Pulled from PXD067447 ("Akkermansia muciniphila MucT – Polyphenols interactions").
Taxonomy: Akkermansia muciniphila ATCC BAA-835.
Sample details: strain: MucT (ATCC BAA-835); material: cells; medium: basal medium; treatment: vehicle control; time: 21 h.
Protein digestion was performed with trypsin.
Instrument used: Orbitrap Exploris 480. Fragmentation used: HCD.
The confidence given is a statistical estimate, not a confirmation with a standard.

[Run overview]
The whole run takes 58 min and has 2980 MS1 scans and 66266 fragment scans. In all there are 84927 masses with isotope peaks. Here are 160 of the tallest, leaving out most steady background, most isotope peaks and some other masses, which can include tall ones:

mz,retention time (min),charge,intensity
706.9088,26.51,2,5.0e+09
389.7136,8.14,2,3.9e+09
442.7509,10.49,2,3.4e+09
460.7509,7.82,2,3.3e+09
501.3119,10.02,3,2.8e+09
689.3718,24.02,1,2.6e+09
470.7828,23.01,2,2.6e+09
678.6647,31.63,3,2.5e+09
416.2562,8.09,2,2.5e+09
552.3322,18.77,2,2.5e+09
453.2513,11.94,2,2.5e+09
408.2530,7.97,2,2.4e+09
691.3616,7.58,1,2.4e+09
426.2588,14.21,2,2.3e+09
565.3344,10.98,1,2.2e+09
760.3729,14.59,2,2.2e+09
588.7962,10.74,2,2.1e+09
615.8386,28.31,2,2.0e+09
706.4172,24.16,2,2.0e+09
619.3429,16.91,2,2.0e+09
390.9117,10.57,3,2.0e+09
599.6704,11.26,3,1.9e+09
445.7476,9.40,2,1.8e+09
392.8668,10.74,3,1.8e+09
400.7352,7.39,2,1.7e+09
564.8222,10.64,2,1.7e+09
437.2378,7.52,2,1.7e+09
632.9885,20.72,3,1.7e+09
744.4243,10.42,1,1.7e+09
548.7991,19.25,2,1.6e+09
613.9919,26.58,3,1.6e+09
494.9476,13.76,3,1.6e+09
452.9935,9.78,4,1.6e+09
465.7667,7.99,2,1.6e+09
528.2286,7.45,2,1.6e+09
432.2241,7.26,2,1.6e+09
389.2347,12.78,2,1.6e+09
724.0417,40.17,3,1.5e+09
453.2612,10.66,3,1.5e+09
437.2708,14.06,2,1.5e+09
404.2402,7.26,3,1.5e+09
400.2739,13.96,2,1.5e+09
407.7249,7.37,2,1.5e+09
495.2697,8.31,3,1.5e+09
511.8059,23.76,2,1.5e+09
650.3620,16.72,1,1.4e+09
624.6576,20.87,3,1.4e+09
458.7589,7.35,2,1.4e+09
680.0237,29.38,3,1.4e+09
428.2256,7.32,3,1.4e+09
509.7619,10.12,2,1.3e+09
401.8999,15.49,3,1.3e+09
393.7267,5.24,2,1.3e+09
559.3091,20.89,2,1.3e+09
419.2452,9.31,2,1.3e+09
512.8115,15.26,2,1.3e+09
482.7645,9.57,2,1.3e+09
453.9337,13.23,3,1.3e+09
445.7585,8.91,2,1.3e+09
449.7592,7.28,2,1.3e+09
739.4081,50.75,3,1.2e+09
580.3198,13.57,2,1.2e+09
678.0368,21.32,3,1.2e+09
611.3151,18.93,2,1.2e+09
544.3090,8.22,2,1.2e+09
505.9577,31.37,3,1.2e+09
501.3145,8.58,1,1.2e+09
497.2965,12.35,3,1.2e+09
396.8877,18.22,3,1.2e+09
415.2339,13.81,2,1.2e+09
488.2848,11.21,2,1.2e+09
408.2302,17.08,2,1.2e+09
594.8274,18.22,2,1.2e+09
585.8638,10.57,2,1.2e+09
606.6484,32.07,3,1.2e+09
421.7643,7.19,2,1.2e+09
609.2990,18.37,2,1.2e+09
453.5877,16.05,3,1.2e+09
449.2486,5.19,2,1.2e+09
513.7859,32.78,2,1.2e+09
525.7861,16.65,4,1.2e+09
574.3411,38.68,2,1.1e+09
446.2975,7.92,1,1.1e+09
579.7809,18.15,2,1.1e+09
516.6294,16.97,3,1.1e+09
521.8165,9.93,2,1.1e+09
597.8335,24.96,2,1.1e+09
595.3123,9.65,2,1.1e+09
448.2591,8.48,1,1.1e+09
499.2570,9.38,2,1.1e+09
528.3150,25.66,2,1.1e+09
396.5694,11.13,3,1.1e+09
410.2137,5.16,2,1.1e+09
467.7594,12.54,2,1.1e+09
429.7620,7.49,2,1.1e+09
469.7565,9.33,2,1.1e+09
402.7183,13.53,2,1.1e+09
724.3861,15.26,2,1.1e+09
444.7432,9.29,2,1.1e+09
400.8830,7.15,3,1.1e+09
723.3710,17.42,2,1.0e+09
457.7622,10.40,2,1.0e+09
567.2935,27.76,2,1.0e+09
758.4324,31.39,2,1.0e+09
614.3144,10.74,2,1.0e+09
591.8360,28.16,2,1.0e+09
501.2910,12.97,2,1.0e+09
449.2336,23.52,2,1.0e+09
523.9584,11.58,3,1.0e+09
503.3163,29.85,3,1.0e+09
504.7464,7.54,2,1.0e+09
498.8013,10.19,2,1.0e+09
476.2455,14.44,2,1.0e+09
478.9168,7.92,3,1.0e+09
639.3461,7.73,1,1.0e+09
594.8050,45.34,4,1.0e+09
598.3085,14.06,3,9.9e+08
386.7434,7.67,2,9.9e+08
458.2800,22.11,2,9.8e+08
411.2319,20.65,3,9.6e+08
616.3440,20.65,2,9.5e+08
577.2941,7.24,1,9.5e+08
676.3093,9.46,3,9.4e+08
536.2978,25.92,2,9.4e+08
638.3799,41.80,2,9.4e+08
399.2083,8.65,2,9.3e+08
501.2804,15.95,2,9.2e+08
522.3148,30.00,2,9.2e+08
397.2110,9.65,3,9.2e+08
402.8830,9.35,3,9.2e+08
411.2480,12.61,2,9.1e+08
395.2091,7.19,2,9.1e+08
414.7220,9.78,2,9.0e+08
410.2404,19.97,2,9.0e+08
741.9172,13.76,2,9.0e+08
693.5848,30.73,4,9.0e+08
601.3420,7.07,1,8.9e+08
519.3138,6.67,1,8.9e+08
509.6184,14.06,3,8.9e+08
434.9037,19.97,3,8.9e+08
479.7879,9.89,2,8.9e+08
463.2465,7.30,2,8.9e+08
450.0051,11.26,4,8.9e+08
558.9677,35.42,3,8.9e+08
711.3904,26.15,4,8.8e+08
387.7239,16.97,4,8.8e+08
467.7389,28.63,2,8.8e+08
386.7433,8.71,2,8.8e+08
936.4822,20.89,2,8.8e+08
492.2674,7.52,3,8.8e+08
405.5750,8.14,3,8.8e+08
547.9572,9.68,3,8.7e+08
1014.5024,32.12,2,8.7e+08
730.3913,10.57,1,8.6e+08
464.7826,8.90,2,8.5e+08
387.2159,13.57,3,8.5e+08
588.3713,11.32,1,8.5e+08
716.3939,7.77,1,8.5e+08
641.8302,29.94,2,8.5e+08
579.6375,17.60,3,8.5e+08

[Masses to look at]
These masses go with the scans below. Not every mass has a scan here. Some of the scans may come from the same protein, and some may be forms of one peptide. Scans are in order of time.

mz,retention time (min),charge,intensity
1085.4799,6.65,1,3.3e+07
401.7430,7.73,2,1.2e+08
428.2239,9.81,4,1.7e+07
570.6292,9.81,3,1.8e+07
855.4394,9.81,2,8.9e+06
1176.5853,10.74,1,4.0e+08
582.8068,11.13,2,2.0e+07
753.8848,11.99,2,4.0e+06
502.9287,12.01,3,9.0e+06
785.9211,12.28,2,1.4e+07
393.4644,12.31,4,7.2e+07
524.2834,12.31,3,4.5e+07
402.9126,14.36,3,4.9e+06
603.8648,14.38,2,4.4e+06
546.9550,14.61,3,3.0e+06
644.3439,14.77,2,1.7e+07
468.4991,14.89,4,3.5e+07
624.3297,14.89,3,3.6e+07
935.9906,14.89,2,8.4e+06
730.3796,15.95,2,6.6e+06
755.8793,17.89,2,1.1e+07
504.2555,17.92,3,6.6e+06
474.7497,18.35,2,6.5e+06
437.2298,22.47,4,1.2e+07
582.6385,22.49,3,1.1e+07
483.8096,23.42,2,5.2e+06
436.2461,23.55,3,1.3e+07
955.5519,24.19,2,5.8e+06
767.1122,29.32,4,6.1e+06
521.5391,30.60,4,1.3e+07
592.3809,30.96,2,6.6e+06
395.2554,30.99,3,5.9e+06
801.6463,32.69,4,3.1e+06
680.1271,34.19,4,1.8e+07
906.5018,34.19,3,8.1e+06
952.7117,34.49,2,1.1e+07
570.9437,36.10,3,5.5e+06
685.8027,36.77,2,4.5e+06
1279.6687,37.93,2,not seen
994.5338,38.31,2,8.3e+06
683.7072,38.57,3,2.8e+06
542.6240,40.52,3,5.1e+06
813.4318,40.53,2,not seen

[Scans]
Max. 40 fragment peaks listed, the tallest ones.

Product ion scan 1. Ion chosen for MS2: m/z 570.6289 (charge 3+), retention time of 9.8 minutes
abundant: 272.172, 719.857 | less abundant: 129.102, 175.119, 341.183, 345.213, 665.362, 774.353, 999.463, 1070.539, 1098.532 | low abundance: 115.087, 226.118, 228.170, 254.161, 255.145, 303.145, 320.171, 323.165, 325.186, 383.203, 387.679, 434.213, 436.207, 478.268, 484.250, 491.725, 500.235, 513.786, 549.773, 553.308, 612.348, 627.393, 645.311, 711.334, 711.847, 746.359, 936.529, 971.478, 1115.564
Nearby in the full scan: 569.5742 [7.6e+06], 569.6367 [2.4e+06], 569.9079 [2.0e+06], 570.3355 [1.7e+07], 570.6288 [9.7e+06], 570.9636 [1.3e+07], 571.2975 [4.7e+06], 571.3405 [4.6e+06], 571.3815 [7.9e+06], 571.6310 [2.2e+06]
Candidate sequences:
1. YRNPNEPQVKPDPR (99%)
From: Mammalian cell entry related domain protein (Amuc_0161, B2ULW1)
Fragment ions: 175.119 is y1+, 226.118 is int(PQ), 228.170 is int(VK), 254.161 is y2-H2O+, 255.145 is y2-NH3+, 272.172 is y2+, 303.145 is b2-NH3+, 320.171 is b2+, 325.186 is int(PQV), 341.183 is int(KPD), 387.679 is b6++, 434.213 is b3+, 436.207 is b7++, 484.250 is y4+, 491.725 is b8-NH3++, 500.235 is b8++, 549.773 is b9++, 612.348 is y5+, 645.311 is b5+, 665.362 is int(PQVKPD), 719.857 is b12++, 746.359 is a6+, 774.353 is b6+, 936.529 is y8+, 999.463 is b8+, 1070.539 is a9+, 1098.532 is b9+

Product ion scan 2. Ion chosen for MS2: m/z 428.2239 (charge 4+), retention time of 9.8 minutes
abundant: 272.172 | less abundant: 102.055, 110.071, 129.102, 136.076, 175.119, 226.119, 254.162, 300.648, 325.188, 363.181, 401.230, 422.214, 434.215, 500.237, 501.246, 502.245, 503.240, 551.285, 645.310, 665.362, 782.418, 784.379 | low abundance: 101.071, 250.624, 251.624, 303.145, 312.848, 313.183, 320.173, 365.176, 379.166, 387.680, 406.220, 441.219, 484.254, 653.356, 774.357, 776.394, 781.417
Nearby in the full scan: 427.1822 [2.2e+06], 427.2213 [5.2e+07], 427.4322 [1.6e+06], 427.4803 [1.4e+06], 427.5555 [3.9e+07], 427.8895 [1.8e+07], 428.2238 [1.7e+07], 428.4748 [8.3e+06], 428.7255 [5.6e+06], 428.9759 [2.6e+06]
Same neutral mass as scan 1, at another charge and at about the same time. The peaks in common include that scan's b3+, b5+, b6+, b6++, b8++, y1+, y2+ and y4+.
Candidate sequences:
1. YRNPNEPQVKPDPR (99%)
From: Mammalian cell entry related domain protein (Amuc_0161, B2ULW1)
Fragment ions: 101.071 is imm. Q, 102.055 is imm. E, 136.076 is imm. Y, 175.119 is y1+, 226.119 is int(PQ), 254.162 is y2-H2O+, 272.172 is y2+, 303.145 is b2-NH3+, 312.848 is y8+++, 313.183 is y8+++ 13C, 320.173 is b2+, 325.188 is int(PQV), 379.166 is b6-NH3++, 387.680 is b6++, 406.220 is a3+, 434.215 is b3+, 484.254 is y4+, 500.237 is b8++, 645.310 is b5+, 665.362 is int(PQVKPD), 774.357 is b6+

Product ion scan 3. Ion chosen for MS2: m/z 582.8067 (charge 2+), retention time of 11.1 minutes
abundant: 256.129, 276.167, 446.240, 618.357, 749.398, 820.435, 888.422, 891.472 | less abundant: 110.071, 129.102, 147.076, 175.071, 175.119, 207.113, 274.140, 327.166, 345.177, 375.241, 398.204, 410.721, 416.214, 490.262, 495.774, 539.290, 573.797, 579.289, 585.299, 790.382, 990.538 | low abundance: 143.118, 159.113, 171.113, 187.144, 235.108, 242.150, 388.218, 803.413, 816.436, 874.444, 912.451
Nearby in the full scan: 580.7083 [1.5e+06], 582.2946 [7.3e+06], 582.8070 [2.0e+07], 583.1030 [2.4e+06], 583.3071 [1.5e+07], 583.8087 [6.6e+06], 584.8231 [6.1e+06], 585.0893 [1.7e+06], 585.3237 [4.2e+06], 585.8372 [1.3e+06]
Candidate sequences:
1. SSVAAMKDTVR (99%)
From: Mammalian cell entry related domain protein (Amuc_0161, B2ULW1)
Fragment ions: 143.118 is int(VA-CO), 147.076 is a2+, 171.113 is int(VA), 175.071 is b2+, 175.119 is y1+, 242.150 is int(VAA), 256.129 is b3-H2O+, 274.140 is b3+, 327.166 is b4-H2O+, 345.177 is b4+, 388.218 is a5+, 398.204 is b5-H2O+, 410.721 is y7++, 416.214 is b5+, 446.240 is y8++, 490.262 is y4+, 495.774 is y9++, 539.290 is y10++, 573.797 is prec-H2O++, 618.357 is y5+, 749.398 is y6+, 790.382 is b8+, 803.413 is y7-NH3+, 820.435 is y7+, 874.444 is y8-NH3+, 891.472 is y8+, 990.538 is y9+

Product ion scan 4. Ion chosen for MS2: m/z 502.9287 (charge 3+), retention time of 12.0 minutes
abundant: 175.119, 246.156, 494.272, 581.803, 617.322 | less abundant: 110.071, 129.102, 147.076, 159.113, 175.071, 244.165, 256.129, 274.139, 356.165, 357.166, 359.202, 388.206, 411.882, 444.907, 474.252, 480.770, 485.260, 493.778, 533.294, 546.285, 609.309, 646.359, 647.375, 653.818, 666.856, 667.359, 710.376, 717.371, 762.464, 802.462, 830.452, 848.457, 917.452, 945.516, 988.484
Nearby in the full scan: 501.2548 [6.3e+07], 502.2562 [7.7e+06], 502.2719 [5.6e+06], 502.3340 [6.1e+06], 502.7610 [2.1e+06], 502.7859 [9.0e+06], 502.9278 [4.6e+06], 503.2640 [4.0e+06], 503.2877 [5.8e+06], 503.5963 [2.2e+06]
Against scan 3, the neutral mass is about 342.17 Da heavier. The peaks in common include scan 3's b2+, b3+ and y1+. Shifted by that mass, divided by the ion's charge: scan 3's y7++ to 581.803 (y10++ here), y8++ to 617.322 (y11++ here), y9++ to 666.856 (y12++ here), y10++ to 710.376 (y13++ here).
Candidate sequences:
1. SSVAAMKDTVRDAR (99%)
From: Mammalian cell entry related domain protein (Amuc_0161, B2ULW1)
Fragment ions: 147.076 is a2+, 175.071 is b2+, 175.119 is y1+, 246.156 is y2+, 256.129 is b3-H2O+, 274.139 is b3+, 359.202 is y6++, 411.882 is y11+++, 444.907 is y12+++, 480.770 is y8++, 546.285 is y9++, 581.803 is y10++, 617.322 is y11++, 666.856 is y12++, 667.359 is y12++ 13C, 710.376 is y13++

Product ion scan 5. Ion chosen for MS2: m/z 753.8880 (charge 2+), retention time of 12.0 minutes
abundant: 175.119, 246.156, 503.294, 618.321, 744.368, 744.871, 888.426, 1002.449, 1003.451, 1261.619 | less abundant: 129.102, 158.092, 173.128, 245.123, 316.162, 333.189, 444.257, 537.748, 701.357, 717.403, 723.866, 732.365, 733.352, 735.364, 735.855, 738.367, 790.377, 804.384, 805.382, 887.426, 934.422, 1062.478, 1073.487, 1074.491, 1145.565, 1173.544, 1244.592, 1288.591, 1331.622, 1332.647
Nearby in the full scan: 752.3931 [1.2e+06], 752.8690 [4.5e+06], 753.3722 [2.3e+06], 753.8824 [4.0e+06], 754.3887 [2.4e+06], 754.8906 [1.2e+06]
Candidate sequences:
1. SSVAAMKDTVRDAR (60%)
From: Mammalian cell entry related domain protein (Amuc_0161, B2ULW1), if the peptide is right
Fragment ions: 158.092 is y1-NH3+, 175.119 is y1+, 246.156 is y2+, 717.403 is y6+, 790.377 is b8+, 1145.565 is y10-NH3+, 1244.592 is b12-NH3+, 1261.619 is b12+, 1332.647 is b13+
Looks chimeric with: SISRQEADDAVASR/2 at m/z 752.87, with 333.189 is y3+, 444.257 is b4+, 503.294 is y5+, 618.321 is y6+, 701.357 is b6+, 733.352 is y7+, 804.384 is y8+, 887.426 is b8+, 1002.449 is b9+, 1073.487 is b10+

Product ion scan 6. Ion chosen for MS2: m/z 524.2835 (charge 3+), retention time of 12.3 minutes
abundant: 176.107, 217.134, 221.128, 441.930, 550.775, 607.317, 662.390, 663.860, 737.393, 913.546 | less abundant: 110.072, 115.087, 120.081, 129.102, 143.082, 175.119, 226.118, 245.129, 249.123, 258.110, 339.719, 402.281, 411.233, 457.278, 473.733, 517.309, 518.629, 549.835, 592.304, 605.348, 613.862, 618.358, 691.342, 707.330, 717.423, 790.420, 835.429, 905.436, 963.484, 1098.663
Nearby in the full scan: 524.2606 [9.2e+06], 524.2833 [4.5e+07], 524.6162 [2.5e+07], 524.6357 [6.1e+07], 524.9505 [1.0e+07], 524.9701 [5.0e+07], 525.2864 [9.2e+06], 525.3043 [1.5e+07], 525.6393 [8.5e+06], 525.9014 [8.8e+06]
Candidate sequences:
1. PFILHQKDSSTAAR (99%)
From: Queuine tRNA-ribosyltransferase (tgt, B2UMR2)
Fragment ions: 110.072 is imm. H, 120.081 is imm. F, 175.119 is y1+, 217.134 is a2+, 245.129 is b2+, 473.733 is y9-NH3++, 550.775 is y10++, 592.304 is y6+, 607.317 is y11++, 663.860 is y12++, 707.330 is y7+, 737.393 is y13++, 835.429 is y8+, 963.484 is y9+
Looks chimeric with: FTPQGKPVVTDVKR/3 at m/z 524.64, with 249.123 is b2+, 402.281 is y3+, 517.309 is y4+, 618.358 is y5+, 717.423 is y6+, 913.546 is y8+, 1098.663 is y10+

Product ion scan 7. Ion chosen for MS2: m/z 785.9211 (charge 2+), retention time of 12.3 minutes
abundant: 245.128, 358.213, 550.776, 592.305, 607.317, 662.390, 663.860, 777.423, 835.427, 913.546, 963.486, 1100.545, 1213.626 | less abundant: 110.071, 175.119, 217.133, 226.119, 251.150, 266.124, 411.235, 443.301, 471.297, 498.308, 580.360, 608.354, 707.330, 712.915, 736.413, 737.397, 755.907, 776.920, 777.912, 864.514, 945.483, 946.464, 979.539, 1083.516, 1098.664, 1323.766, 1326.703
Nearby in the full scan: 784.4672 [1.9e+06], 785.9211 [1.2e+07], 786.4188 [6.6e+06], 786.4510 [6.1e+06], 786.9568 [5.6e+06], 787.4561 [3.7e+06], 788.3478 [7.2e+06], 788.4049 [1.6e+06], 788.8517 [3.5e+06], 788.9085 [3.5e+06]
The same neutral mass as scan 6, in a different charge state and at about the same time. Shared peaks include that scan's y6+, y7+, y8+, y9+, y10++, y11++, y12++ and y13++.
Candidate sequences:
1. PFILHQKDSSTAAR (99%)
From: Queuine tRNA-ribosyltransferase (tgt, B2UMR2)
Fragment ions: 110.071 is imm. H, 175.119 is y1+, 217.133 is a2+, 245.128 is b2+, 251.150 is int(LH), 266.124 is int(HQ), 358.213 is b3+, 443.301 is a4+, 471.297 is b4+, 550.776 is y10++, 580.360 is a5+, 592.305 is y6+, 607.317 is y11++, 608.354 is b5+, 663.860 is y12++, 707.330 is y7+, 736.413 is b6+, 737.397 is y13++, 776.920 is prec-H2O++, 835.427 is y8+, 864.514 is b7+, 945.483 is y9-H2O+, 946.464 is y9-NH3+, 963.486 is y9+, 979.539 is b8+, 1083.516 is y10-NH3+, 1100.545 is y10+, 1213.626 is y11+, 1326.703 is y12+

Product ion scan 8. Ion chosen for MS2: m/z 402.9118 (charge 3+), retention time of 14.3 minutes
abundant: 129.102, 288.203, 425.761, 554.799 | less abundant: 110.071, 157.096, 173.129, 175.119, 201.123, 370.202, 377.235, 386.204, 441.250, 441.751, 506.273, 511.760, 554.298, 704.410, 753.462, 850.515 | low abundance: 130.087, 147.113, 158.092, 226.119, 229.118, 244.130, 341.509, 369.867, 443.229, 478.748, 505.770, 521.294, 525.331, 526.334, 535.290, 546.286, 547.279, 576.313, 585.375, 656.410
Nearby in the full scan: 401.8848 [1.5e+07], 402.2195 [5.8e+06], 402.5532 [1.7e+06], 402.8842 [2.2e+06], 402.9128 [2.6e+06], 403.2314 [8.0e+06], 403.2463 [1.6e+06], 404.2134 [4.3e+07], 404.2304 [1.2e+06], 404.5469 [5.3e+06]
Candidate sequences:
1. GVSLPPAGGPVKK (99%)
From: L,D-TPase catalytic domain-containing protein (Amuc_0966, B2UQR3)
Fragment ions: 129.102 is a2+, 130.087 is y1-NH3+, 147.113 is y1+, 157.096 is b2+, 226.119 is b3-H2O+, 244.130 is b3+, 377.235 is y8++, 425.761 is y9++, 585.375 is y6+, 656.410 is y7+, 753.462 is y8+, 850.515 is y9+

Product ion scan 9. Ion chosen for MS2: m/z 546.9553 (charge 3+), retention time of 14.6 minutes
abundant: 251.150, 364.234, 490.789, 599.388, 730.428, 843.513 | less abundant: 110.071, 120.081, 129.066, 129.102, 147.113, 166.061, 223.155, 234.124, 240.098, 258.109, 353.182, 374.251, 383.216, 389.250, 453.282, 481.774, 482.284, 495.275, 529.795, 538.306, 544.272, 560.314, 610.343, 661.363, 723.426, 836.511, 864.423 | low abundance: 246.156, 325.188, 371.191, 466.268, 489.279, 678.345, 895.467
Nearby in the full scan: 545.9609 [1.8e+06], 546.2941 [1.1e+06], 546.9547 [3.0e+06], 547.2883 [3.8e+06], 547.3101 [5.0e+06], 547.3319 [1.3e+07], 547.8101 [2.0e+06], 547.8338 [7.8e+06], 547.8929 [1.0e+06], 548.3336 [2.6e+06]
Candidate sequences:
1. KASEQISSFTADARK (90%)
From: Mammalian cell entry related domain protein (Amuc_0161, B2ULW1)
Fragment ions: 120.081 is imm. F, 129.102 is y1-H2O+, 147.113 is y1+, 374.251 is y3+, 489.279 is y4+, 544.272 is b5+, 560.314 is y5+, 661.363 is y6+, 895.467 is y8+
Looks chimeric with: EQILQVHAR/2 at m/z 547.31, with 246.156 is y2+, 258.109 is b2+, 371.191 is b3+, 383.216 is y3+, 482.284 is y4+, 610.343 is y5+, 723.426 is y6+, 836.511 is y7+

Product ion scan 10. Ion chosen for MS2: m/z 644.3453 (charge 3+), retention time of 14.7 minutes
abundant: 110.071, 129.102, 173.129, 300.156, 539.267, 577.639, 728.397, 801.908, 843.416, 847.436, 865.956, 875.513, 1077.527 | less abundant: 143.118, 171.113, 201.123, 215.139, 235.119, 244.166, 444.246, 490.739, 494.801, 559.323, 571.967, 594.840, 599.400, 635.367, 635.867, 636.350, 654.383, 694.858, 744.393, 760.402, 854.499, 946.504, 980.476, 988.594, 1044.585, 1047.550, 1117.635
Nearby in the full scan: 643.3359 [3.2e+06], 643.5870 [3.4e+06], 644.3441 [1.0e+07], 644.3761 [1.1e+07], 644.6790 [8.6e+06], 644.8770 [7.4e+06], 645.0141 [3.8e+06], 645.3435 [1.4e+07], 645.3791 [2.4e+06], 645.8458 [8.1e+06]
Candidate sequences: unidentified
Part of the spectrum fits: VAELFEARKPK/2 at m/z 644.38, with 171.113 is b2+, 244.166 is y2+, 300.156 is b3+, 599.400 is y5+, 875.513 is y7+, 988.594 is y8+, 1044.585 is b9+, 1117.635 is y9+

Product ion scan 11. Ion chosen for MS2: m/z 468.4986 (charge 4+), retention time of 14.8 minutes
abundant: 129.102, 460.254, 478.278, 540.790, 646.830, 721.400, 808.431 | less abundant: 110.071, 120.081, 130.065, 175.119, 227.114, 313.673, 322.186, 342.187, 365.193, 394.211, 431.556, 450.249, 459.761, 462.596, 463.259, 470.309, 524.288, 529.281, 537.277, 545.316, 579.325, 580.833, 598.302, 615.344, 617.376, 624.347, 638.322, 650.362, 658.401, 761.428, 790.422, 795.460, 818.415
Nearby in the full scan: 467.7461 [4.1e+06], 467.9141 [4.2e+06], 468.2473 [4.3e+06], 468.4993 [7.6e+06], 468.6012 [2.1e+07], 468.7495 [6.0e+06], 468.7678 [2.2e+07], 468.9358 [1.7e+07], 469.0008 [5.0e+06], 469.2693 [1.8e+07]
Candidate sequences:
1. HGVALTPDGPMHIKNQR (99%)
From: Queuine tRNA-ribosyltransferase (tgt, B2UMR2)
Fragment ions: 110.071 is imm. H, 175.119 is y1+, 365.193 is b4+, 431.556 is y11+++, 478.278 is b5+, 540.790 is y9++, 545.316 is y4+, 579.325 is b6+, 598.302 is y10++, 638.322 is y11-NH3++, 646.830 is y11++, 658.401 is y5+, 795.460 is y6+

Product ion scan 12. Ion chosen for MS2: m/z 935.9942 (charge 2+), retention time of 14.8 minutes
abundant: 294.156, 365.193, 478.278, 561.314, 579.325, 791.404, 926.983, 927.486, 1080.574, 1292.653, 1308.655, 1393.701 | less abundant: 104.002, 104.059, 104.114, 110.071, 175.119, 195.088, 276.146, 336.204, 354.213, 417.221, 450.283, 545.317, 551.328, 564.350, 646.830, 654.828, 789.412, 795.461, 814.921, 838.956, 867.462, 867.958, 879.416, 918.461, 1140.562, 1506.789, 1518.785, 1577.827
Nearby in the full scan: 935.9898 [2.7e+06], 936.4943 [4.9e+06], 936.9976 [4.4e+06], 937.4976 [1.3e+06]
Same neutral mass as scan 11, in a different charge state and at about the same time. The peaks in common include that scan's b4+, b5+, b6+, y1+, y4+, y6+ and y11++.
Candidate sequences:
1. HGVALTPDGPMHIKNQR (99%)
From: Queuine tRNA-ribosyltransferase (tgt, B2UMR2)
Fragment ions: 110.071 is imm. H, 175.119 is y1+, 195.088 is b2+, 276.146 is b3-H2O+, 294.156 is b3+, 365.193 is b4+, 417.221 is y3+, 450.283 is a5+, 478.278 is b5+, 545.317 is y4+, 551.328 is a6+, 561.314 is b6-H2O+, 579.325 is b6+, 646.830 is y11++, 654.828 is b13-H2O++, 789.412 is y14++, 791.404 is b8+, 795.461 is y6+, 838.956 is y15++, 867.462 is y16++, 867.958 is y16++ 13C, 926.983 is prec-H2O++, 927.486 is prec-H2O++ 13C, 1080.574 is y9+, 1292.653 is y11+, 1308.655 is b13-H2O+, 1393.701 is y12+, 1506.789 is y13+, 1577.827 is y14+
Looks chimeric with: KPQPIPAPAAAQPEETAR/2 at m/z 936.50, with 354.213 is b3+, 564.350 is b5+, 1140.562 is y11+, 1518.785 is y15+

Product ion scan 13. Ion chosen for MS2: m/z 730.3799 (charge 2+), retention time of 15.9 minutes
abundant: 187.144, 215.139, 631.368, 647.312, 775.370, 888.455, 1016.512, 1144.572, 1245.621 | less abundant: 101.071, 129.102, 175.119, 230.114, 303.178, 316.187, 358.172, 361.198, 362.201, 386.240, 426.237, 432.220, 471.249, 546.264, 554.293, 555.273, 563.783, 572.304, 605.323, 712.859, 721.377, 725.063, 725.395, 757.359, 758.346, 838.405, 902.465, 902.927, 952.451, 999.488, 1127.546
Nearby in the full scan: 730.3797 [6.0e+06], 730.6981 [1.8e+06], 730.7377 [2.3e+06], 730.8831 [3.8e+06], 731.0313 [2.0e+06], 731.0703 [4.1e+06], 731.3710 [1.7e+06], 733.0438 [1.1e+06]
Candidate sequences:
1. TLTQQIQTNEQR (99%)
From: DUF4391 domain-containing protein (Amuc_1520, B2ULF4)
Fragment ions: 101.071 is imm. Q, 175.119 is y1+, 187.144 is a2+, 215.139 is b2+, 230.114 is int(TQ), 303.178 is y2+, 316.187 is b3+, 358.172 is int(TQQ), 426.237 is b4-H2O+, 432.220 is y3+, 546.264 is y4+, 554.293 is b5-H2O+, 555.273 is b5-NH3+, 563.783 is y9-H2O++, 572.304 is b5+, 647.312 is y5+, 721.377 is prec-H2O++, 757.359 is y6-H2O+, 758.346 is y6-NH3+, 775.370 is y6+, 888.455 is y7+, 999.488 is y8-NH3+, 1016.512 is y8+, 1127.546 is y9-NH3+, 1144.572 is y9+, 1245.621 is y10+

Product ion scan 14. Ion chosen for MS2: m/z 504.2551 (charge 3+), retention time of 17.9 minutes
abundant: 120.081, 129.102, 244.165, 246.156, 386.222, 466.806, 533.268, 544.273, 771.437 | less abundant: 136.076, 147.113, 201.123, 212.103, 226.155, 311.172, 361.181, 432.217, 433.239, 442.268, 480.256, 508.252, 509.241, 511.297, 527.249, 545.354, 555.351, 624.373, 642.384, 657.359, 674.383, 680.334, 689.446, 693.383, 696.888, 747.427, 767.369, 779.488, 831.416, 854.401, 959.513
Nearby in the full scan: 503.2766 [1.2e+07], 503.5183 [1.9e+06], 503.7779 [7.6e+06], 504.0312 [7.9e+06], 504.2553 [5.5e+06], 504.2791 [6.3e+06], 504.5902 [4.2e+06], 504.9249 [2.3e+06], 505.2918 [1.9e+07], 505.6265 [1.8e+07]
Compared with scan 9, this peptide measures about 128.10 Da lighter. The peaks in common include that scan's b5+. Moved by the same mass: that scan's y3+ to 246.156 (y2+ here), y4+ to 361.181 (y3+ here), y5+ to 432.217 (y4+ here), y6+ to 533.268 (y5+ here), y8+ to 767.369 (y7+ here).
Candidate sequences:
1. KASEQISSFTADAR (99%)
From: Mammalian cell entry related domain protein (Amuc_0161, B2ULW1)
Fragment ions: 120.081 is imm. F, 246.156 is y2+, 361.181 is y3+, 432.217 is y4+, 527.249 is b5-NH3+, 533.268 is y5+, 544.273 is b5+, 657.359 is b6+, 680.334 is y6+, 767.369 is y7+, 831.416 is b8+, 854.401 is y8+

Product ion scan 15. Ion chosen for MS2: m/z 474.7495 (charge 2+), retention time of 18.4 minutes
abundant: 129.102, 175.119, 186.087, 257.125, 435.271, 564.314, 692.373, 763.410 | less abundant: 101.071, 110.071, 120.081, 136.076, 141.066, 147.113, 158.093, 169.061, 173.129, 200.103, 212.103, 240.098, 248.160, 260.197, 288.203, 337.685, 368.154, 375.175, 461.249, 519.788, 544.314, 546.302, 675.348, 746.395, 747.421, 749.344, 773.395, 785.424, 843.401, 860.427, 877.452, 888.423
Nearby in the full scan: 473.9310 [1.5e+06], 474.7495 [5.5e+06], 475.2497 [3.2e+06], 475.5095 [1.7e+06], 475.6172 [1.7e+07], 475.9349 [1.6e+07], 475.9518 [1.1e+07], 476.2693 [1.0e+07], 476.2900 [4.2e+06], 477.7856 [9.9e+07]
Candidate sequences:
1. ANAQEFIR (99%)
From: Mammalian cell entry related domain protein (Amuc_0161, B2ULW1)
Fragment ions: 101.071 is imm. Q, 120.081 is imm. F, 158.093 is a2+, 169.061 is b2-NH3+, 175.119 is y1+, 186.087 is b2+, 200.103 is int(AQ), 240.098 is b3-NH3+, 257.125 is b3+, 288.203 is y2+, 337.685 is y5-H2O++, 368.154 is b4-NH3+, 435.271 is y3+, 546.302 is y4-H2O+, 564.314 is y4+, 675.348 is y5-NH3+, 692.373 is y5+, 763.410 is y6+, 860.427 is y7-NH3+, 877.452 is y7+

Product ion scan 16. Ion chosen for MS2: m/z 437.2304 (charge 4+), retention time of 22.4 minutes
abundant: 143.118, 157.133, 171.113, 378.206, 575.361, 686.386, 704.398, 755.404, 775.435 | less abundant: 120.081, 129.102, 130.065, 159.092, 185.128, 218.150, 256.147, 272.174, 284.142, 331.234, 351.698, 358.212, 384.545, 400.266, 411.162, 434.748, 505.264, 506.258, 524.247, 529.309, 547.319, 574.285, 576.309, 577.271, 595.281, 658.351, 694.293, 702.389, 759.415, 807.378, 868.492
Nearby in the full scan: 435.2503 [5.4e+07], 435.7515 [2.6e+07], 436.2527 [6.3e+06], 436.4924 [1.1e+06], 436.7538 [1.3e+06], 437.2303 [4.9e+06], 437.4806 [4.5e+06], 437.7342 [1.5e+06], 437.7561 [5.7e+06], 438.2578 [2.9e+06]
Candidate sequences:
1. AIDHSAPWLPEEKPR (99%)
From: Queuine tRNA-ribosyltransferase (tgt, B2UMR2)
Fragment ions: 157.133 is a2+, 159.092 is imm. W, 185.128 is b2+, 256.147 is int(PW-CO), 272.174 is y2+, 284.142 is int(PW), 378.206 is y6++, 384.545 is y9+++, 400.266 is y3+, 411.162 is int(DHSA), 434.748 is y7++, 524.247 is b5+, 529.309 is y4+, 576.309 is y9++, 577.271 is b6-H2O+, 595.281 is b6+, 658.351 is y5+, 755.404 is y6+, 868.492 is y7+

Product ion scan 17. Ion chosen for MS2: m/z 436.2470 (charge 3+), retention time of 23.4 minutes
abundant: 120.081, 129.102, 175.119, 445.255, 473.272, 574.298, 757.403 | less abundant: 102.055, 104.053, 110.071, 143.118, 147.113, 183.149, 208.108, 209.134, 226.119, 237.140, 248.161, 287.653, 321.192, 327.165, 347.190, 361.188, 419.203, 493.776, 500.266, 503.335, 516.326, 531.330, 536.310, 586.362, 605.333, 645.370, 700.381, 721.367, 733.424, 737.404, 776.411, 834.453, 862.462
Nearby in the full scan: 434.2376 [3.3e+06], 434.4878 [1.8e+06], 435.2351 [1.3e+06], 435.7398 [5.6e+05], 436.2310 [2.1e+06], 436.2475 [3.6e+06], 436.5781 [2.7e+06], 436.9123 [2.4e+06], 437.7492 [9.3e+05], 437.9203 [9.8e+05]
Candidate sequences:
1. IQTYVRENKR (25%)
2. PGFSKFAVPQTK (10%)
The fragments do not clearly separate these candidates.
From: Uncharacterized protein (CXU09_10345, A0AAP8NKE2), if the peptide is right
Fragment ions, taking the likeliest candidate: 102.055 is imm. E, 175.119 is y1+, 209.134 is y3++, 605.333 is b5+

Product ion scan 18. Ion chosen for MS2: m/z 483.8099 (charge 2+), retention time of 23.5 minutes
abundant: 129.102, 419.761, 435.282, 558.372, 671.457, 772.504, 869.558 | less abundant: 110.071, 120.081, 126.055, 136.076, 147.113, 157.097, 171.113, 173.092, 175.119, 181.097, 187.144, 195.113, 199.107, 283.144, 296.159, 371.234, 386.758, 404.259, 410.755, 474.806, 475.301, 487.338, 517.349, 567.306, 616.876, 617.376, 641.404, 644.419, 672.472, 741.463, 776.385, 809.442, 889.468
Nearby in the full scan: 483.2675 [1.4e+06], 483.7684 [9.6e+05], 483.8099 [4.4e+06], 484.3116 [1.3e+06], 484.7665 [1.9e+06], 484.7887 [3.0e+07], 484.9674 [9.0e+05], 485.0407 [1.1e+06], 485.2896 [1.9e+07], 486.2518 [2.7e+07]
Candidate sequences:
1. PPTLAALRK (99%)
From: Mammalian cell entry related domain protein (Amuc_0161, B2ULW1)
Fragment ions: 129.102 is y1-H2O+, 147.113 is y1+, 171.113 is int(PT-CO), 181.097 is int(PT-H2O), 195.113 is b2+, 199.107 is int(PT), 296.159 is b3+, 386.758 is y7++, 410.755 is b8++, 435.282 is y8++, 474.806 is prec-H2O++, 487.338 is y4+, 558.372 is y5+, 671.457 is y6+, 772.504 is y7+, 869.558 is y8+

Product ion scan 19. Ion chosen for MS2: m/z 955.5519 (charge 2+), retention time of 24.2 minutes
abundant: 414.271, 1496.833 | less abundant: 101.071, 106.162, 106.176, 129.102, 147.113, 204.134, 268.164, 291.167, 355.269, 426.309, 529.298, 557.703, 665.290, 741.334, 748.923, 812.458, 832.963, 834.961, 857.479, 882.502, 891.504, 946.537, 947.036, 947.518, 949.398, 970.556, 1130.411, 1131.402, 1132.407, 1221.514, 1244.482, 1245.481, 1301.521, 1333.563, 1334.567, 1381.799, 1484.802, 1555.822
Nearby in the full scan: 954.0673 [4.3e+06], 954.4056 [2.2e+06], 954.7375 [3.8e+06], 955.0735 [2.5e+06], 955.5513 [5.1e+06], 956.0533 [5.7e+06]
Candidate sequences:
1. KLIAGAEEKLNTLDPAVK (99%)
From: Mammalian cell entry related domain protein (Amuc_0161, B2ULW1)
Fragment ions: 129.102 is y1-H2O+, 147.113 is y1+, 268.164 is int(PAV), 355.269 is b3+, 414.271 is y4+, 426.309 is b4+, 529.298 is y5+, 748.923 is b14++, 812.458 is b8+, 832.963 is b16++, 834.961 is y16++, 857.479 is y8+, 882.502 is b17++, 891.504 is y17++, 946.537 is prec-H2O++, 947.036 is prec-NH3++, 970.556 is y9+, 1381.799 is b13+, 1484.802 is y14+, 1496.833 is b14+, 1555.822 is y15+

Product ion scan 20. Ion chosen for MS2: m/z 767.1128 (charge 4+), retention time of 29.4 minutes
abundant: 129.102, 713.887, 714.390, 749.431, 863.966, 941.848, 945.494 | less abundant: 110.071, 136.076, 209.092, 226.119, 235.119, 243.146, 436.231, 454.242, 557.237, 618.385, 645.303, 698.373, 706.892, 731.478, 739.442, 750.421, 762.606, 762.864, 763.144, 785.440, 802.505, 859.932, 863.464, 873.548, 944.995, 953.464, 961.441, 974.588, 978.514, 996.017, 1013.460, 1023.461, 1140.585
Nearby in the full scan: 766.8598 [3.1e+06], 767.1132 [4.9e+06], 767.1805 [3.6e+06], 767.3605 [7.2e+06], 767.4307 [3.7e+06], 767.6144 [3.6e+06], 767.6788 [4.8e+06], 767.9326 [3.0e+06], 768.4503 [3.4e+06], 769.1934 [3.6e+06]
Candidate sequences: no peptide assigned

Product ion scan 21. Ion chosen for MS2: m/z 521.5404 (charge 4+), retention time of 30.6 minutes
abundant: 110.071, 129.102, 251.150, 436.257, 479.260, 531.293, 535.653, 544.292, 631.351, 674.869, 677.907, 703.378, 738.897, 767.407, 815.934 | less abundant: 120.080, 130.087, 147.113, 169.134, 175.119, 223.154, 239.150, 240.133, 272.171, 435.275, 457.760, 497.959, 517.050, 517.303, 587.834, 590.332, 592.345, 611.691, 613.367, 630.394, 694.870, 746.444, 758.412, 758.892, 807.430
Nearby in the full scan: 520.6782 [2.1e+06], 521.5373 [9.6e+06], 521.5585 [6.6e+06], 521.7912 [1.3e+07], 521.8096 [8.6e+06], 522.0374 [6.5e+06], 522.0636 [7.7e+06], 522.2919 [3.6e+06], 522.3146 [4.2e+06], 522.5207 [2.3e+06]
Candidate sequences:
1. QKPVPGAGSSIFFHIWRR (99%)
From: L,D-TPase catalytic domain-containing protein (Amuc_0966, B2UQR3)
Fragment ions: 110.071 is imm. H, 120.080 is b2-H2O++, 175.119 is y1+, 223.154 is int(HI-CO), 239.150 is b2-H2O+, 240.133 is b2-NH3+, 251.150 is int(HI), 435.275 is b4-H2O+, 436.257 is b4-NH3+, 457.760 is y6++, 479.260 is int(PVPGAG), 517.303 is y3+, 531.293 is y7++, 544.292 is y14+++, 587.834 is y8++, 590.332 is b6-NH3+, 631.351 is y9++, 674.869 is y10++, 694.870 is y11-NH3++, 703.378 is y11++, 738.897 is y12++, 758.892 is y13-NH3++, 767.407 is y13++, 815.934 is y14++

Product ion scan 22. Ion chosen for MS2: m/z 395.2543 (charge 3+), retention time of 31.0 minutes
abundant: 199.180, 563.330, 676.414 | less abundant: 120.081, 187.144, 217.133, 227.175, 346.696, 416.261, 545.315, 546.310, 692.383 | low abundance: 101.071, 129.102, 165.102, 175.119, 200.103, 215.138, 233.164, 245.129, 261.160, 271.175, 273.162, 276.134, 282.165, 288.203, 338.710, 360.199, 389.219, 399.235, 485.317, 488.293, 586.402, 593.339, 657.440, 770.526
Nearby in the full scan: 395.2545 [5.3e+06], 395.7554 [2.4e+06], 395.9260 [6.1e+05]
Candidate sequences:
1. TLAQIAALVRK (90%)
From: DUF4391 domain-containing protein (Amuc_1520, B2ULF4)
Fragment ions: 101.071 is imm. Q, 129.102 is y1-H2O+, 187.144 is a2+, 215.138 is b2+, 485.317 is y9++, 586.402 is y5+, 657.440 is y6+, 770.526 is y7+

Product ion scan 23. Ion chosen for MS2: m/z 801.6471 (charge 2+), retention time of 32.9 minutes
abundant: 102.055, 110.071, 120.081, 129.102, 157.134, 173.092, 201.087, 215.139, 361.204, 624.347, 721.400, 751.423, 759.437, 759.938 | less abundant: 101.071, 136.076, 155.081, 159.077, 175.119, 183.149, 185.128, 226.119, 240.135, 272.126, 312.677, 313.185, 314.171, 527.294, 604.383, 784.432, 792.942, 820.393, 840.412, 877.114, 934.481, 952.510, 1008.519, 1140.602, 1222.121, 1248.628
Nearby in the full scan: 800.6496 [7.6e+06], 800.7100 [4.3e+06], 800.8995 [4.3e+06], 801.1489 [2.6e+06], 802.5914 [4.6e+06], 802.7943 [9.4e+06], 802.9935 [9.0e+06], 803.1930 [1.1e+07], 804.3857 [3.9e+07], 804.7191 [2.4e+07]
Candidate sequences: unknown

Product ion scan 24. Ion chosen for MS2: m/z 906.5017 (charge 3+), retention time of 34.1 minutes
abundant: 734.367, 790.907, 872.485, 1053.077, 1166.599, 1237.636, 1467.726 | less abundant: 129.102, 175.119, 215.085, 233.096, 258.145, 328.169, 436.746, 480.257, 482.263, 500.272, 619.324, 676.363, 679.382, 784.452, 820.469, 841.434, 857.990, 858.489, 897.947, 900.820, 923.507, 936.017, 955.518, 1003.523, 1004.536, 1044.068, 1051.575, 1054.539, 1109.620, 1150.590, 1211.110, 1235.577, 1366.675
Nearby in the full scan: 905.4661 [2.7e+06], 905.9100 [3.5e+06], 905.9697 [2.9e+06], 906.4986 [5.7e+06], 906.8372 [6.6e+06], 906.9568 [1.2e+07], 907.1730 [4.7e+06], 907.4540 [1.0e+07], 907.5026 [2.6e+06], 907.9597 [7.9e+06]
Candidate sequences:
1. LGSLELPHGRVPTPIFMPVGTQGSVK (90%)
From: Queuine tRNA-ribosyltransferase (tgt, B2UMR2)
Fragment ions: 129.102 is y1-H2O+, 258.145 is b3+, 328.169 is int(MPV), 436.746 is y9++, 482.263 is b5-H2O+, 500.272 is b5+, 676.363 is y7+, 679.382 is b13++, 784.452 is b15++, 857.990 is b16++, 858.489 is b16++ 13C, 872.485 is y9+, 900.820 is prec-NH3+++, 923.507 is b17++, 936.017 is y18++, 1003.523 is y10+, 1004.536 is y19++, 1044.068 is y20-H2O++, 1053.077 is y20++, 1109.620 is y21++, 1150.590 is y11+
Looks chimeric with: MTITEADCKNLIAYAR/2 at m/z 906.95, with 175.119 is y1+, 233.096 is b2+, 480.257 is y4+, 820.469 is y7+, 1051.575 is y9+, 1166.599 is y10+, 1237.636 is y11+, 1366.675 is y12+, 1467.726 is y13+

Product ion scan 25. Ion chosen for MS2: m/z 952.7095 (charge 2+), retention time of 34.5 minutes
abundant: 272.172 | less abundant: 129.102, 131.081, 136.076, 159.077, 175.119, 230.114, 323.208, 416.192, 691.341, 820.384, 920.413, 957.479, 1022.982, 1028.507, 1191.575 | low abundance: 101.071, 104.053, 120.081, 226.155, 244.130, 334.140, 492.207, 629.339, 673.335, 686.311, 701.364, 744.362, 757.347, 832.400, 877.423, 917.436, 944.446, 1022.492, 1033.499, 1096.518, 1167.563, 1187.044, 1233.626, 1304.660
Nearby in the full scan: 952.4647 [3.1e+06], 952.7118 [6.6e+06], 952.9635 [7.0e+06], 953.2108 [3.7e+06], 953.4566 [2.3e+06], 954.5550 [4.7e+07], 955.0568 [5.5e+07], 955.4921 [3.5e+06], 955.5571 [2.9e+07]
Candidate sequences: no reliable match
Part of the spectrum fits: SAAFDKAEPPKAYGSMTYAGMQSLIYANVDKNDPR/4 at m/z 952.46, with 159.077 is b2+, 175.119 is y1+, 230.114 is b3+, 272.172 is y2+, 492.207 is b5+, 629.339 is y5+, 691.341 is b7+, 744.362 is y6+, 820.384 is b8+, 917.436 is b9+, 957.479 is y8+, 1028.507 is y9+, 1191.575 is y10+, 1304.660 is y11+

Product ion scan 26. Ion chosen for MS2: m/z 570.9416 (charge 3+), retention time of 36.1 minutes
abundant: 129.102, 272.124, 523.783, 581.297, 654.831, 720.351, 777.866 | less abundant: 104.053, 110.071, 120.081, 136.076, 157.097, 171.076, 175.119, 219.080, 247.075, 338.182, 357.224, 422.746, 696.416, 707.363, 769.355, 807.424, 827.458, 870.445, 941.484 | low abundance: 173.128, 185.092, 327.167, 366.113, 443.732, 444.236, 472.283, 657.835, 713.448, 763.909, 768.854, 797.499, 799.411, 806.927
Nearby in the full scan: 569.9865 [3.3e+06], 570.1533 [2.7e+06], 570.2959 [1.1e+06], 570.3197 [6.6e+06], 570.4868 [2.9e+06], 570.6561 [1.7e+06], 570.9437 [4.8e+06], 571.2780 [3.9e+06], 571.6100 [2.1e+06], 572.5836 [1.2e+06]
Candidate sequences:
1. GVDMFDCVMPTRLAR (99%)
From: Queuine tRNA-ribosyltransferase (tgt, B2UMR2)
Fragment ions: 104.053 is imm. M, 120.081 is imm. F, 129.102 is a2+, 157.097 is b2+, 175.119 is y1+, 219.080 is int(DM-CO), 247.075 is int(DM), 272.124 is b3+, 357.224 is y6++, 366.113 is int(FDC), 422.746 is y7++, 472.283 is y8++, 523.783 is y9++, 581.297 is y10++, 654.831 is y11++, 696.416 is y6-NH3+, 713.448 is y6+, 720.351 is y12++, 768.854 is b14++, 769.355 is y13-NH3++, 777.866 is y13++, 827.458 is y7-NH3+

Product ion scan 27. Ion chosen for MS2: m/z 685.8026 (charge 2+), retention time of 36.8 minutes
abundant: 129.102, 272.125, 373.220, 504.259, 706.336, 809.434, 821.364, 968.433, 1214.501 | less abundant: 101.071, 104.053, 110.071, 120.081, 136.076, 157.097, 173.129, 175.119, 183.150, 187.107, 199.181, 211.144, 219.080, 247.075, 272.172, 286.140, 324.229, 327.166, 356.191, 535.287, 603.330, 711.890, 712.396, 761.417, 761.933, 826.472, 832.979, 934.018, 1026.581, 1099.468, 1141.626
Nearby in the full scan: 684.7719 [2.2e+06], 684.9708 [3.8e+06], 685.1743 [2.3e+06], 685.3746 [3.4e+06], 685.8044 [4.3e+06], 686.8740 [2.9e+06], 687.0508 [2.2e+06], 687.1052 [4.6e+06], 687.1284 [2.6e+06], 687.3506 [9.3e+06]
Relative to scan 26, this peptide measures about 340.21 Da lighter. Shared peaks include that scan's b2+, b3+ and y1+.
Candidate sequences:
1. GVDMFDCVMPTR (99%)
From: Queuine tRNA-ribosyltransferase (tgt, B2UMR2)
Fragment ions: 104.053 is imm. M, 120.081 is imm. F, 129.102 is a2+, 157.097 is b2+, 175.119 is y1+, 219.080 is int(DM-CO), 247.075 is int(DM), 272.125 is b3+, 356.191 is y3-NH3+, 373.220 is y3+, 504.259 is y4+, 603.330 is y5+, 706.336 is y6+, 821.364 is y7+, 968.433 is y8+, 1099.468 is y9+, 1214.501 is y10+

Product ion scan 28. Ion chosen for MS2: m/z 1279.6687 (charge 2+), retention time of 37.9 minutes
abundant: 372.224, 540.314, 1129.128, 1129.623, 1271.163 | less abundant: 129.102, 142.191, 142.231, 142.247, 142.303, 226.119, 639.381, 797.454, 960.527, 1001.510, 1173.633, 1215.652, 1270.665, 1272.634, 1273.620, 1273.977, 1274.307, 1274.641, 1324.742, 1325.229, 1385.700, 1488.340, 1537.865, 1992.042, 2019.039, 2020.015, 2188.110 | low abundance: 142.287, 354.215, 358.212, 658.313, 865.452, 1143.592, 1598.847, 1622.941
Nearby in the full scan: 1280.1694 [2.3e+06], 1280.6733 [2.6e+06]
Candidate sequences:
1. EGDLRSPAGIFELGGVYGTVPAPQK (90%)
From: L,D-TPase catalytic domain-containing protein (Amuc_0966, B2UQR3)
Fragment ions: 129.102 is y1-H2O+, 226.119 is int(PQ), 354.215 is y3-H2O+, 372.224 is y3+, 540.314 is y5+, 639.381 is y6+, 658.313 is b6+, 797.454 is y8+, 960.527 is y9+, 1001.510 is b20-NH3++, 1129.128 is y22++, 1129.623 is y22++ 13C, 1143.592 is b11+, 1173.633 is y12+, 1270.665 is prec-H2O++, 1271.163 is prec-NH3++, 1272.634 is b12+, 1385.700 is b13+, 1598.847 is b16+, 2019.039 is b20+

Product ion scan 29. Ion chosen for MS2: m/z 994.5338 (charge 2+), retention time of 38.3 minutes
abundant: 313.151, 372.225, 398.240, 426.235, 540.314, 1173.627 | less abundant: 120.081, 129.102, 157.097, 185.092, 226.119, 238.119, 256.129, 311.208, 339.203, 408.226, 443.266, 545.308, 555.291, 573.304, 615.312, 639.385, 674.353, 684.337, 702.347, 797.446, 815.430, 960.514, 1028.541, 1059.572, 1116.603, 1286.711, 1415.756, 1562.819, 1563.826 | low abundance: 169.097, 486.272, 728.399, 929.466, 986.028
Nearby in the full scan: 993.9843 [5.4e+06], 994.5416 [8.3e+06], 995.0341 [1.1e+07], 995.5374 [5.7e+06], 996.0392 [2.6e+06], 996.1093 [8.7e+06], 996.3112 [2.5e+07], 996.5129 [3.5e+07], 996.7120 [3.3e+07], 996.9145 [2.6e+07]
Against scan 28, this peptide measures about 570.27 Da lighter. Recurring here: scan 28's y3+, y5+, y6+, y8+, y9+ and y12+. Shifted by that mass: scan 28's b13+ to 815.430 (b8+ here).
Candidate sequences:
1. SPAGIFELGGVYGTVPAPQK (99%)
From: L,D-TPase catalytic domain-containing protein (Amuc_0966, B2UQR3)
Fragment ions: 120.081 is imm. F, 129.102 is y1-H2O+, 157.097 is a2+, 169.097 is int(PA), 185.092 is b2+, 226.119 is int(PQ), 238.119 is b3-H2O+, 256.129 is b3+, 313.151 is b4+, 339.203 is int(PAGI), 372.225 is y3+, 398.240 is a5+, 408.226 is b5-H2O+, 426.235 is b5+, 443.266 is y4+, 486.272 is int(PAGIF), 540.314 is y5+, 545.308 is a6+, 555.291 is b6-H2O+, 573.304 is b6+, 615.312 is int(PAGIFE), 639.385 is y6+, 674.353 is a7+, 684.337 is b7-H2O+, 702.347 is b7+, 797.446 is y8+, 815.430 is b8+, 929.466 is b10+, 960.514 is y9+, 1028.541 is b11+, 1116.603 is y11+, 1173.627 is y12+, 1286.711 is y13+, 1415.756 is y14+, 1562.819 is y15+, 1563.826 is y15+ 13C

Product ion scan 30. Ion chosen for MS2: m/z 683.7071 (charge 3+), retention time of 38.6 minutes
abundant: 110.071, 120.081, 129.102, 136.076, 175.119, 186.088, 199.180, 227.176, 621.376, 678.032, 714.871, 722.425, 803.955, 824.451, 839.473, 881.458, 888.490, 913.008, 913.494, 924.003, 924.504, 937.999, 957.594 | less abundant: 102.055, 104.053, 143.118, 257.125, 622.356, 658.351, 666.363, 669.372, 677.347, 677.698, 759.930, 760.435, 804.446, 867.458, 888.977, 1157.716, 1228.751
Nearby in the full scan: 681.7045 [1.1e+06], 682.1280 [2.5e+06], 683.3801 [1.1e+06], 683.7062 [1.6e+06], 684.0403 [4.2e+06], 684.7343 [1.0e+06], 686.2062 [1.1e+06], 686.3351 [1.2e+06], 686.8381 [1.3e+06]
Compared with scan 15, this peptide measures about 1100.62 Da heavier. The peaks in common include that scan's b2+, b3+ and y1+.
Candidate sequences:
1. ANAQEFIRNLRDYGILR (90%)
From: Mammalian cell entry related domain protein (Amuc_0161, B2ULW1)
Fragment ions: 102.055 is imm. E, 120.081 is imm. F, 136.076 is imm. Y, 175.119 is y1+, 186.088 is b2+, 199.180 is int(IL-CO), 227.176 is int(IL), 257.125 is b3+, 621.376 is y5+, 677.698 is prec-H2O+++, 678.032 is prec-NH3+++, 714.871 is b12++, 759.930 is y12-NH3++, 760.435 is y12-NH3++ 13C, 824.451 is y13-NH3++, 881.458 is b15++, 888.490 is y14-NH3++, 924.003 is y15-NH3++, 924.504 is y15-NH3++ 13C, 937.999 is b16++

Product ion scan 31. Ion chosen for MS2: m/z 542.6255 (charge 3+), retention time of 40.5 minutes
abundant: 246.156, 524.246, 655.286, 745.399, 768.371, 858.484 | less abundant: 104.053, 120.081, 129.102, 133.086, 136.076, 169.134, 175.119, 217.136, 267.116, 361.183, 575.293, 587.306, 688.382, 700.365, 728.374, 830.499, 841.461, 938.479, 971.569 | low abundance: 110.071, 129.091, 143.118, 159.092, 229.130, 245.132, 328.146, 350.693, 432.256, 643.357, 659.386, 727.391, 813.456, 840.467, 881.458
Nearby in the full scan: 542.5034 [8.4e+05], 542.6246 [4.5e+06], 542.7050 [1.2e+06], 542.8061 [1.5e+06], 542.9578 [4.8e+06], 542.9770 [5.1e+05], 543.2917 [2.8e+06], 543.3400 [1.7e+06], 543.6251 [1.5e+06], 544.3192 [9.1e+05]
Candidate sequences:
1. KNQGFLGLLMYDAR (90%)
From: Mammalian cell entry related domain protein (Amuc_0161, B2ULW1)
Fragment ions: 104.053 is imm. M, 120.081 is imm. F, 136.076 is imm. Y, 175.119 is y1+, 217.136 is int(LM-CO), 229.130 is y2-NH3+, 245.132 is int(LM), 246.156 is y2+, 328.146 is y5++, 361.183 is y3+, 524.246 is y4+, 575.293 is b5+, 655.286 is y5+, 688.382 is b6+, 727.391 is b7-H2O+, 728.374 is b7-NH3+, 745.399 is b7+, 768.371 is y6+, 840.467 is b8-H2O+, 841.461 is b8-NH3+, 858.484 is b8+, 881.458 is y7+, 938.479 is y8+, 971.569 is b9+

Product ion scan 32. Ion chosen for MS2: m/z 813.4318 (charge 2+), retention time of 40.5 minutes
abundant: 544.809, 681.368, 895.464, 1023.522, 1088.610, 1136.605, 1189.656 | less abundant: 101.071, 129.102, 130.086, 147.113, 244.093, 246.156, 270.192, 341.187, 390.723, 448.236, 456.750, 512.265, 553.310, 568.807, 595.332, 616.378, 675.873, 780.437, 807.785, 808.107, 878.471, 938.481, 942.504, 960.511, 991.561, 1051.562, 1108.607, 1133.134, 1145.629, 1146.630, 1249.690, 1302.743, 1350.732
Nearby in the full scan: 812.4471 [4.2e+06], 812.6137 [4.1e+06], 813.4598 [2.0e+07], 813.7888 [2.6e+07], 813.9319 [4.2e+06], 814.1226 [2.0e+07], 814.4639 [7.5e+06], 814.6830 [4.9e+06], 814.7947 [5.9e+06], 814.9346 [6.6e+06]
Candidate sequences:
1. KNQGFLGLLMYDAR (60%)
From: Mammalian cell entry related domain protein (Amuc_0161, B2ULW1), if the peptide is right
Fragment ions: 101.071 is imm. Q, 246.156 is y2+, 938.481 is y8+, 1051.562 is y9+
Looks chimeric with: RIPADQVDQLLTPIFDREAIK/3 at m/z 813.45, with 147.113 is y1+, 270.192 is b2+, 553.310 is b5+, 616.378 is y5+, 681.368 is b6+, 780.437 is b7+, 878.471 is y7+, 895.464 is b8+, 991.561 is y8+, 1023.522 is b9+, 1088.610 is y9+, 1136.605 is b10+, 1189.656 is y10+, 1249.690 is b11+, 1302.743 is y11+, 1350.732 is b12+

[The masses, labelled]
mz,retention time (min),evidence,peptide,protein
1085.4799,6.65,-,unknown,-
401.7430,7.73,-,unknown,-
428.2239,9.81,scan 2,YRNPNEPQVKPDPR,Mammalian cell entry related domain protein (B2ULW1)
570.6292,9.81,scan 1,YRNPNEPQVKPDPR,Mammalian cell entry related domain protein (B2ULW1)
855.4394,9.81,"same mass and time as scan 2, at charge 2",YRNPNEPQVKPDPR,Mammalian cell entry related domain protein (B2ULW1)
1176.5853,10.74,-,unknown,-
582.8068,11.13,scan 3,SSVAAMKDTVR,Mammalian cell entry related domain protein (B2ULW1)
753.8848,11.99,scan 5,SSVAAMKDTVRDAR (uncertain),"Mammalian cell entry related domain protein (B2ULW1), if the peptide is right"
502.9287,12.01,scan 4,SSVAAMKDTVRDAR,Mammalian cell entry related domain protein (B2ULW1)
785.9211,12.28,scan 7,PFILHQKDSSTAAR,tgt
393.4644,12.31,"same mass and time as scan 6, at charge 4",PFILHQKDSSTAAR,tgt
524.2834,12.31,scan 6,PFILHQKDSSTAAR,tgt
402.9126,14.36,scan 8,GVSLPPAGGPVKK,"L,D-TPase catalytic domain-containing protein (B2UQR3)"
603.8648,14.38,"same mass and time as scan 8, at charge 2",GVSLPPAGGPVKK,"L,D-TPase catalytic domain-containing protein (B2UQR3)"
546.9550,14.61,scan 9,KASEQISSFTADARK,Mammalian cell entry related domain protein (B2ULW1)
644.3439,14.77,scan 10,unknown,-
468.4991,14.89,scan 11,HGVALTPDGPMHIKNQR,tgt
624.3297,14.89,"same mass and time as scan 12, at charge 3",HGVALTPDGPMHIKNQR,tgt
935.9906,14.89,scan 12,HGVALTPDGPMHIKNQR,tgt
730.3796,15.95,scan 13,TLTQQIQTNEQR,DUF4391 domain-containing protein (B2ULF4)
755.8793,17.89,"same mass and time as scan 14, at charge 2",KASEQISSFTADAR,Mammalian cell entry related domain protein (B2ULW1)
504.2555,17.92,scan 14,KASEQISSFTADAR,Mammalian cell entry related domain protein (B2ULW1)
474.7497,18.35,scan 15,ANAQEFIR,Mammalian cell entry related domain protein (B2ULW1)
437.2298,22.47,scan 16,AIDHSAPWLPEEKPR,tgt
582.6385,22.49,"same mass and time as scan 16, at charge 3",AIDHSAPWLPEEKPR,tgt
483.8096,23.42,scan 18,PPTLAALRK,Mammalian cell entry related domain protein (B2ULW1)
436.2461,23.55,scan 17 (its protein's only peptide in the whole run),IQTYVRENKR (only a guess),"Uncharacterized protein (A0AAP8NKE2), if the peptide is right (rests on one peptide)"
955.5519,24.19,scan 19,KLIAGAEEKLNTLDPAVK,Mammalian cell entry related domain protein (B2ULW1)
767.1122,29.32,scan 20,unknown,-
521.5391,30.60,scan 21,QKPVPGAGSSIFFHIWRR,"L,D-TPase catalytic domain-containing protein (B2UQR3)"
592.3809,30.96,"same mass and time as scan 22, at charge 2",TLAQIAALVRK,DUF4391 domain-containing protein (B2ULF4)
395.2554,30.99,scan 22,TLAQIAALVRK,DUF4391 domain-containing protein (B2ULF4)
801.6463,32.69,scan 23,unknown,-
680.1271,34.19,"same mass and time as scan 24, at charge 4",LGSLELPHGRVPTPIFMPVGTQGSVK,tgt
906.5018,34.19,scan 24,LGSLELPHGRVPTPIFMPVGTQGSVK,tgt
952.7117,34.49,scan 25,unknown,-
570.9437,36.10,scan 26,GVDMFDCVMPTRLAR,tgt
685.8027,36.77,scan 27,GVDMFDCVMPTR,tgt
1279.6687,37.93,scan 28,EGDLRSPAGIFELGGVYGTVPAPQK,"L,D-TPase catalytic domain-containing protein (B2UQR3)"
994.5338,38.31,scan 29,SPAGIFELGGVYGTVPAPQK,"L,D-TPase catalytic domain-containing protein (B2UQR3)"
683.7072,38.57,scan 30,ANAQEFIRNLRDYGILR,Mammalian cell entry related domain protein (B2ULW1)
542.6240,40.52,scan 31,KNQGFLGLLMYDAR,Mammalian cell entry related domain protein (B2ULW1)
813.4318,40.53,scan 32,KNQGFLGLLMYDAR (uncertain),"Mammalian cell entry related domain protein (B2ULW1), if the peptide is right"

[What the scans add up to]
- Scans 1, 2, 3, 4, 9, 14, 15, 18, 19, 30 and 31: 10 peptides of Mammalian cell entry related domain protein (Amuc_0161, B2ULW1). These scans cover residues 224-255, 258-293 and 296-326 of its 334 residues. Scans 5 and 32 may belong here too.
- Scans 6, 7, 11, 12, 16, 24, 26 and 27: 6 peptides of Queuine tRNA-ribosyltransferase (tgt, B2UMR2). These scans cover residues 2-41, 234-248 and 266-297 of its 377 residues.
- Scans 8, 21, 28 and 29: 4 peptides of L,D-TPase catalytic domain-containing protein (Amuc_0966, B2UQR3). These scans cover residues 78-115 and 181-198 of its 248 residues.
- Scans 13 and 22: 2 peptides of DUF4391 domain-containing protein (Amuc_1520, B2ULF4). These scans cover residues 152-163 and 166-176 of its 200 residues.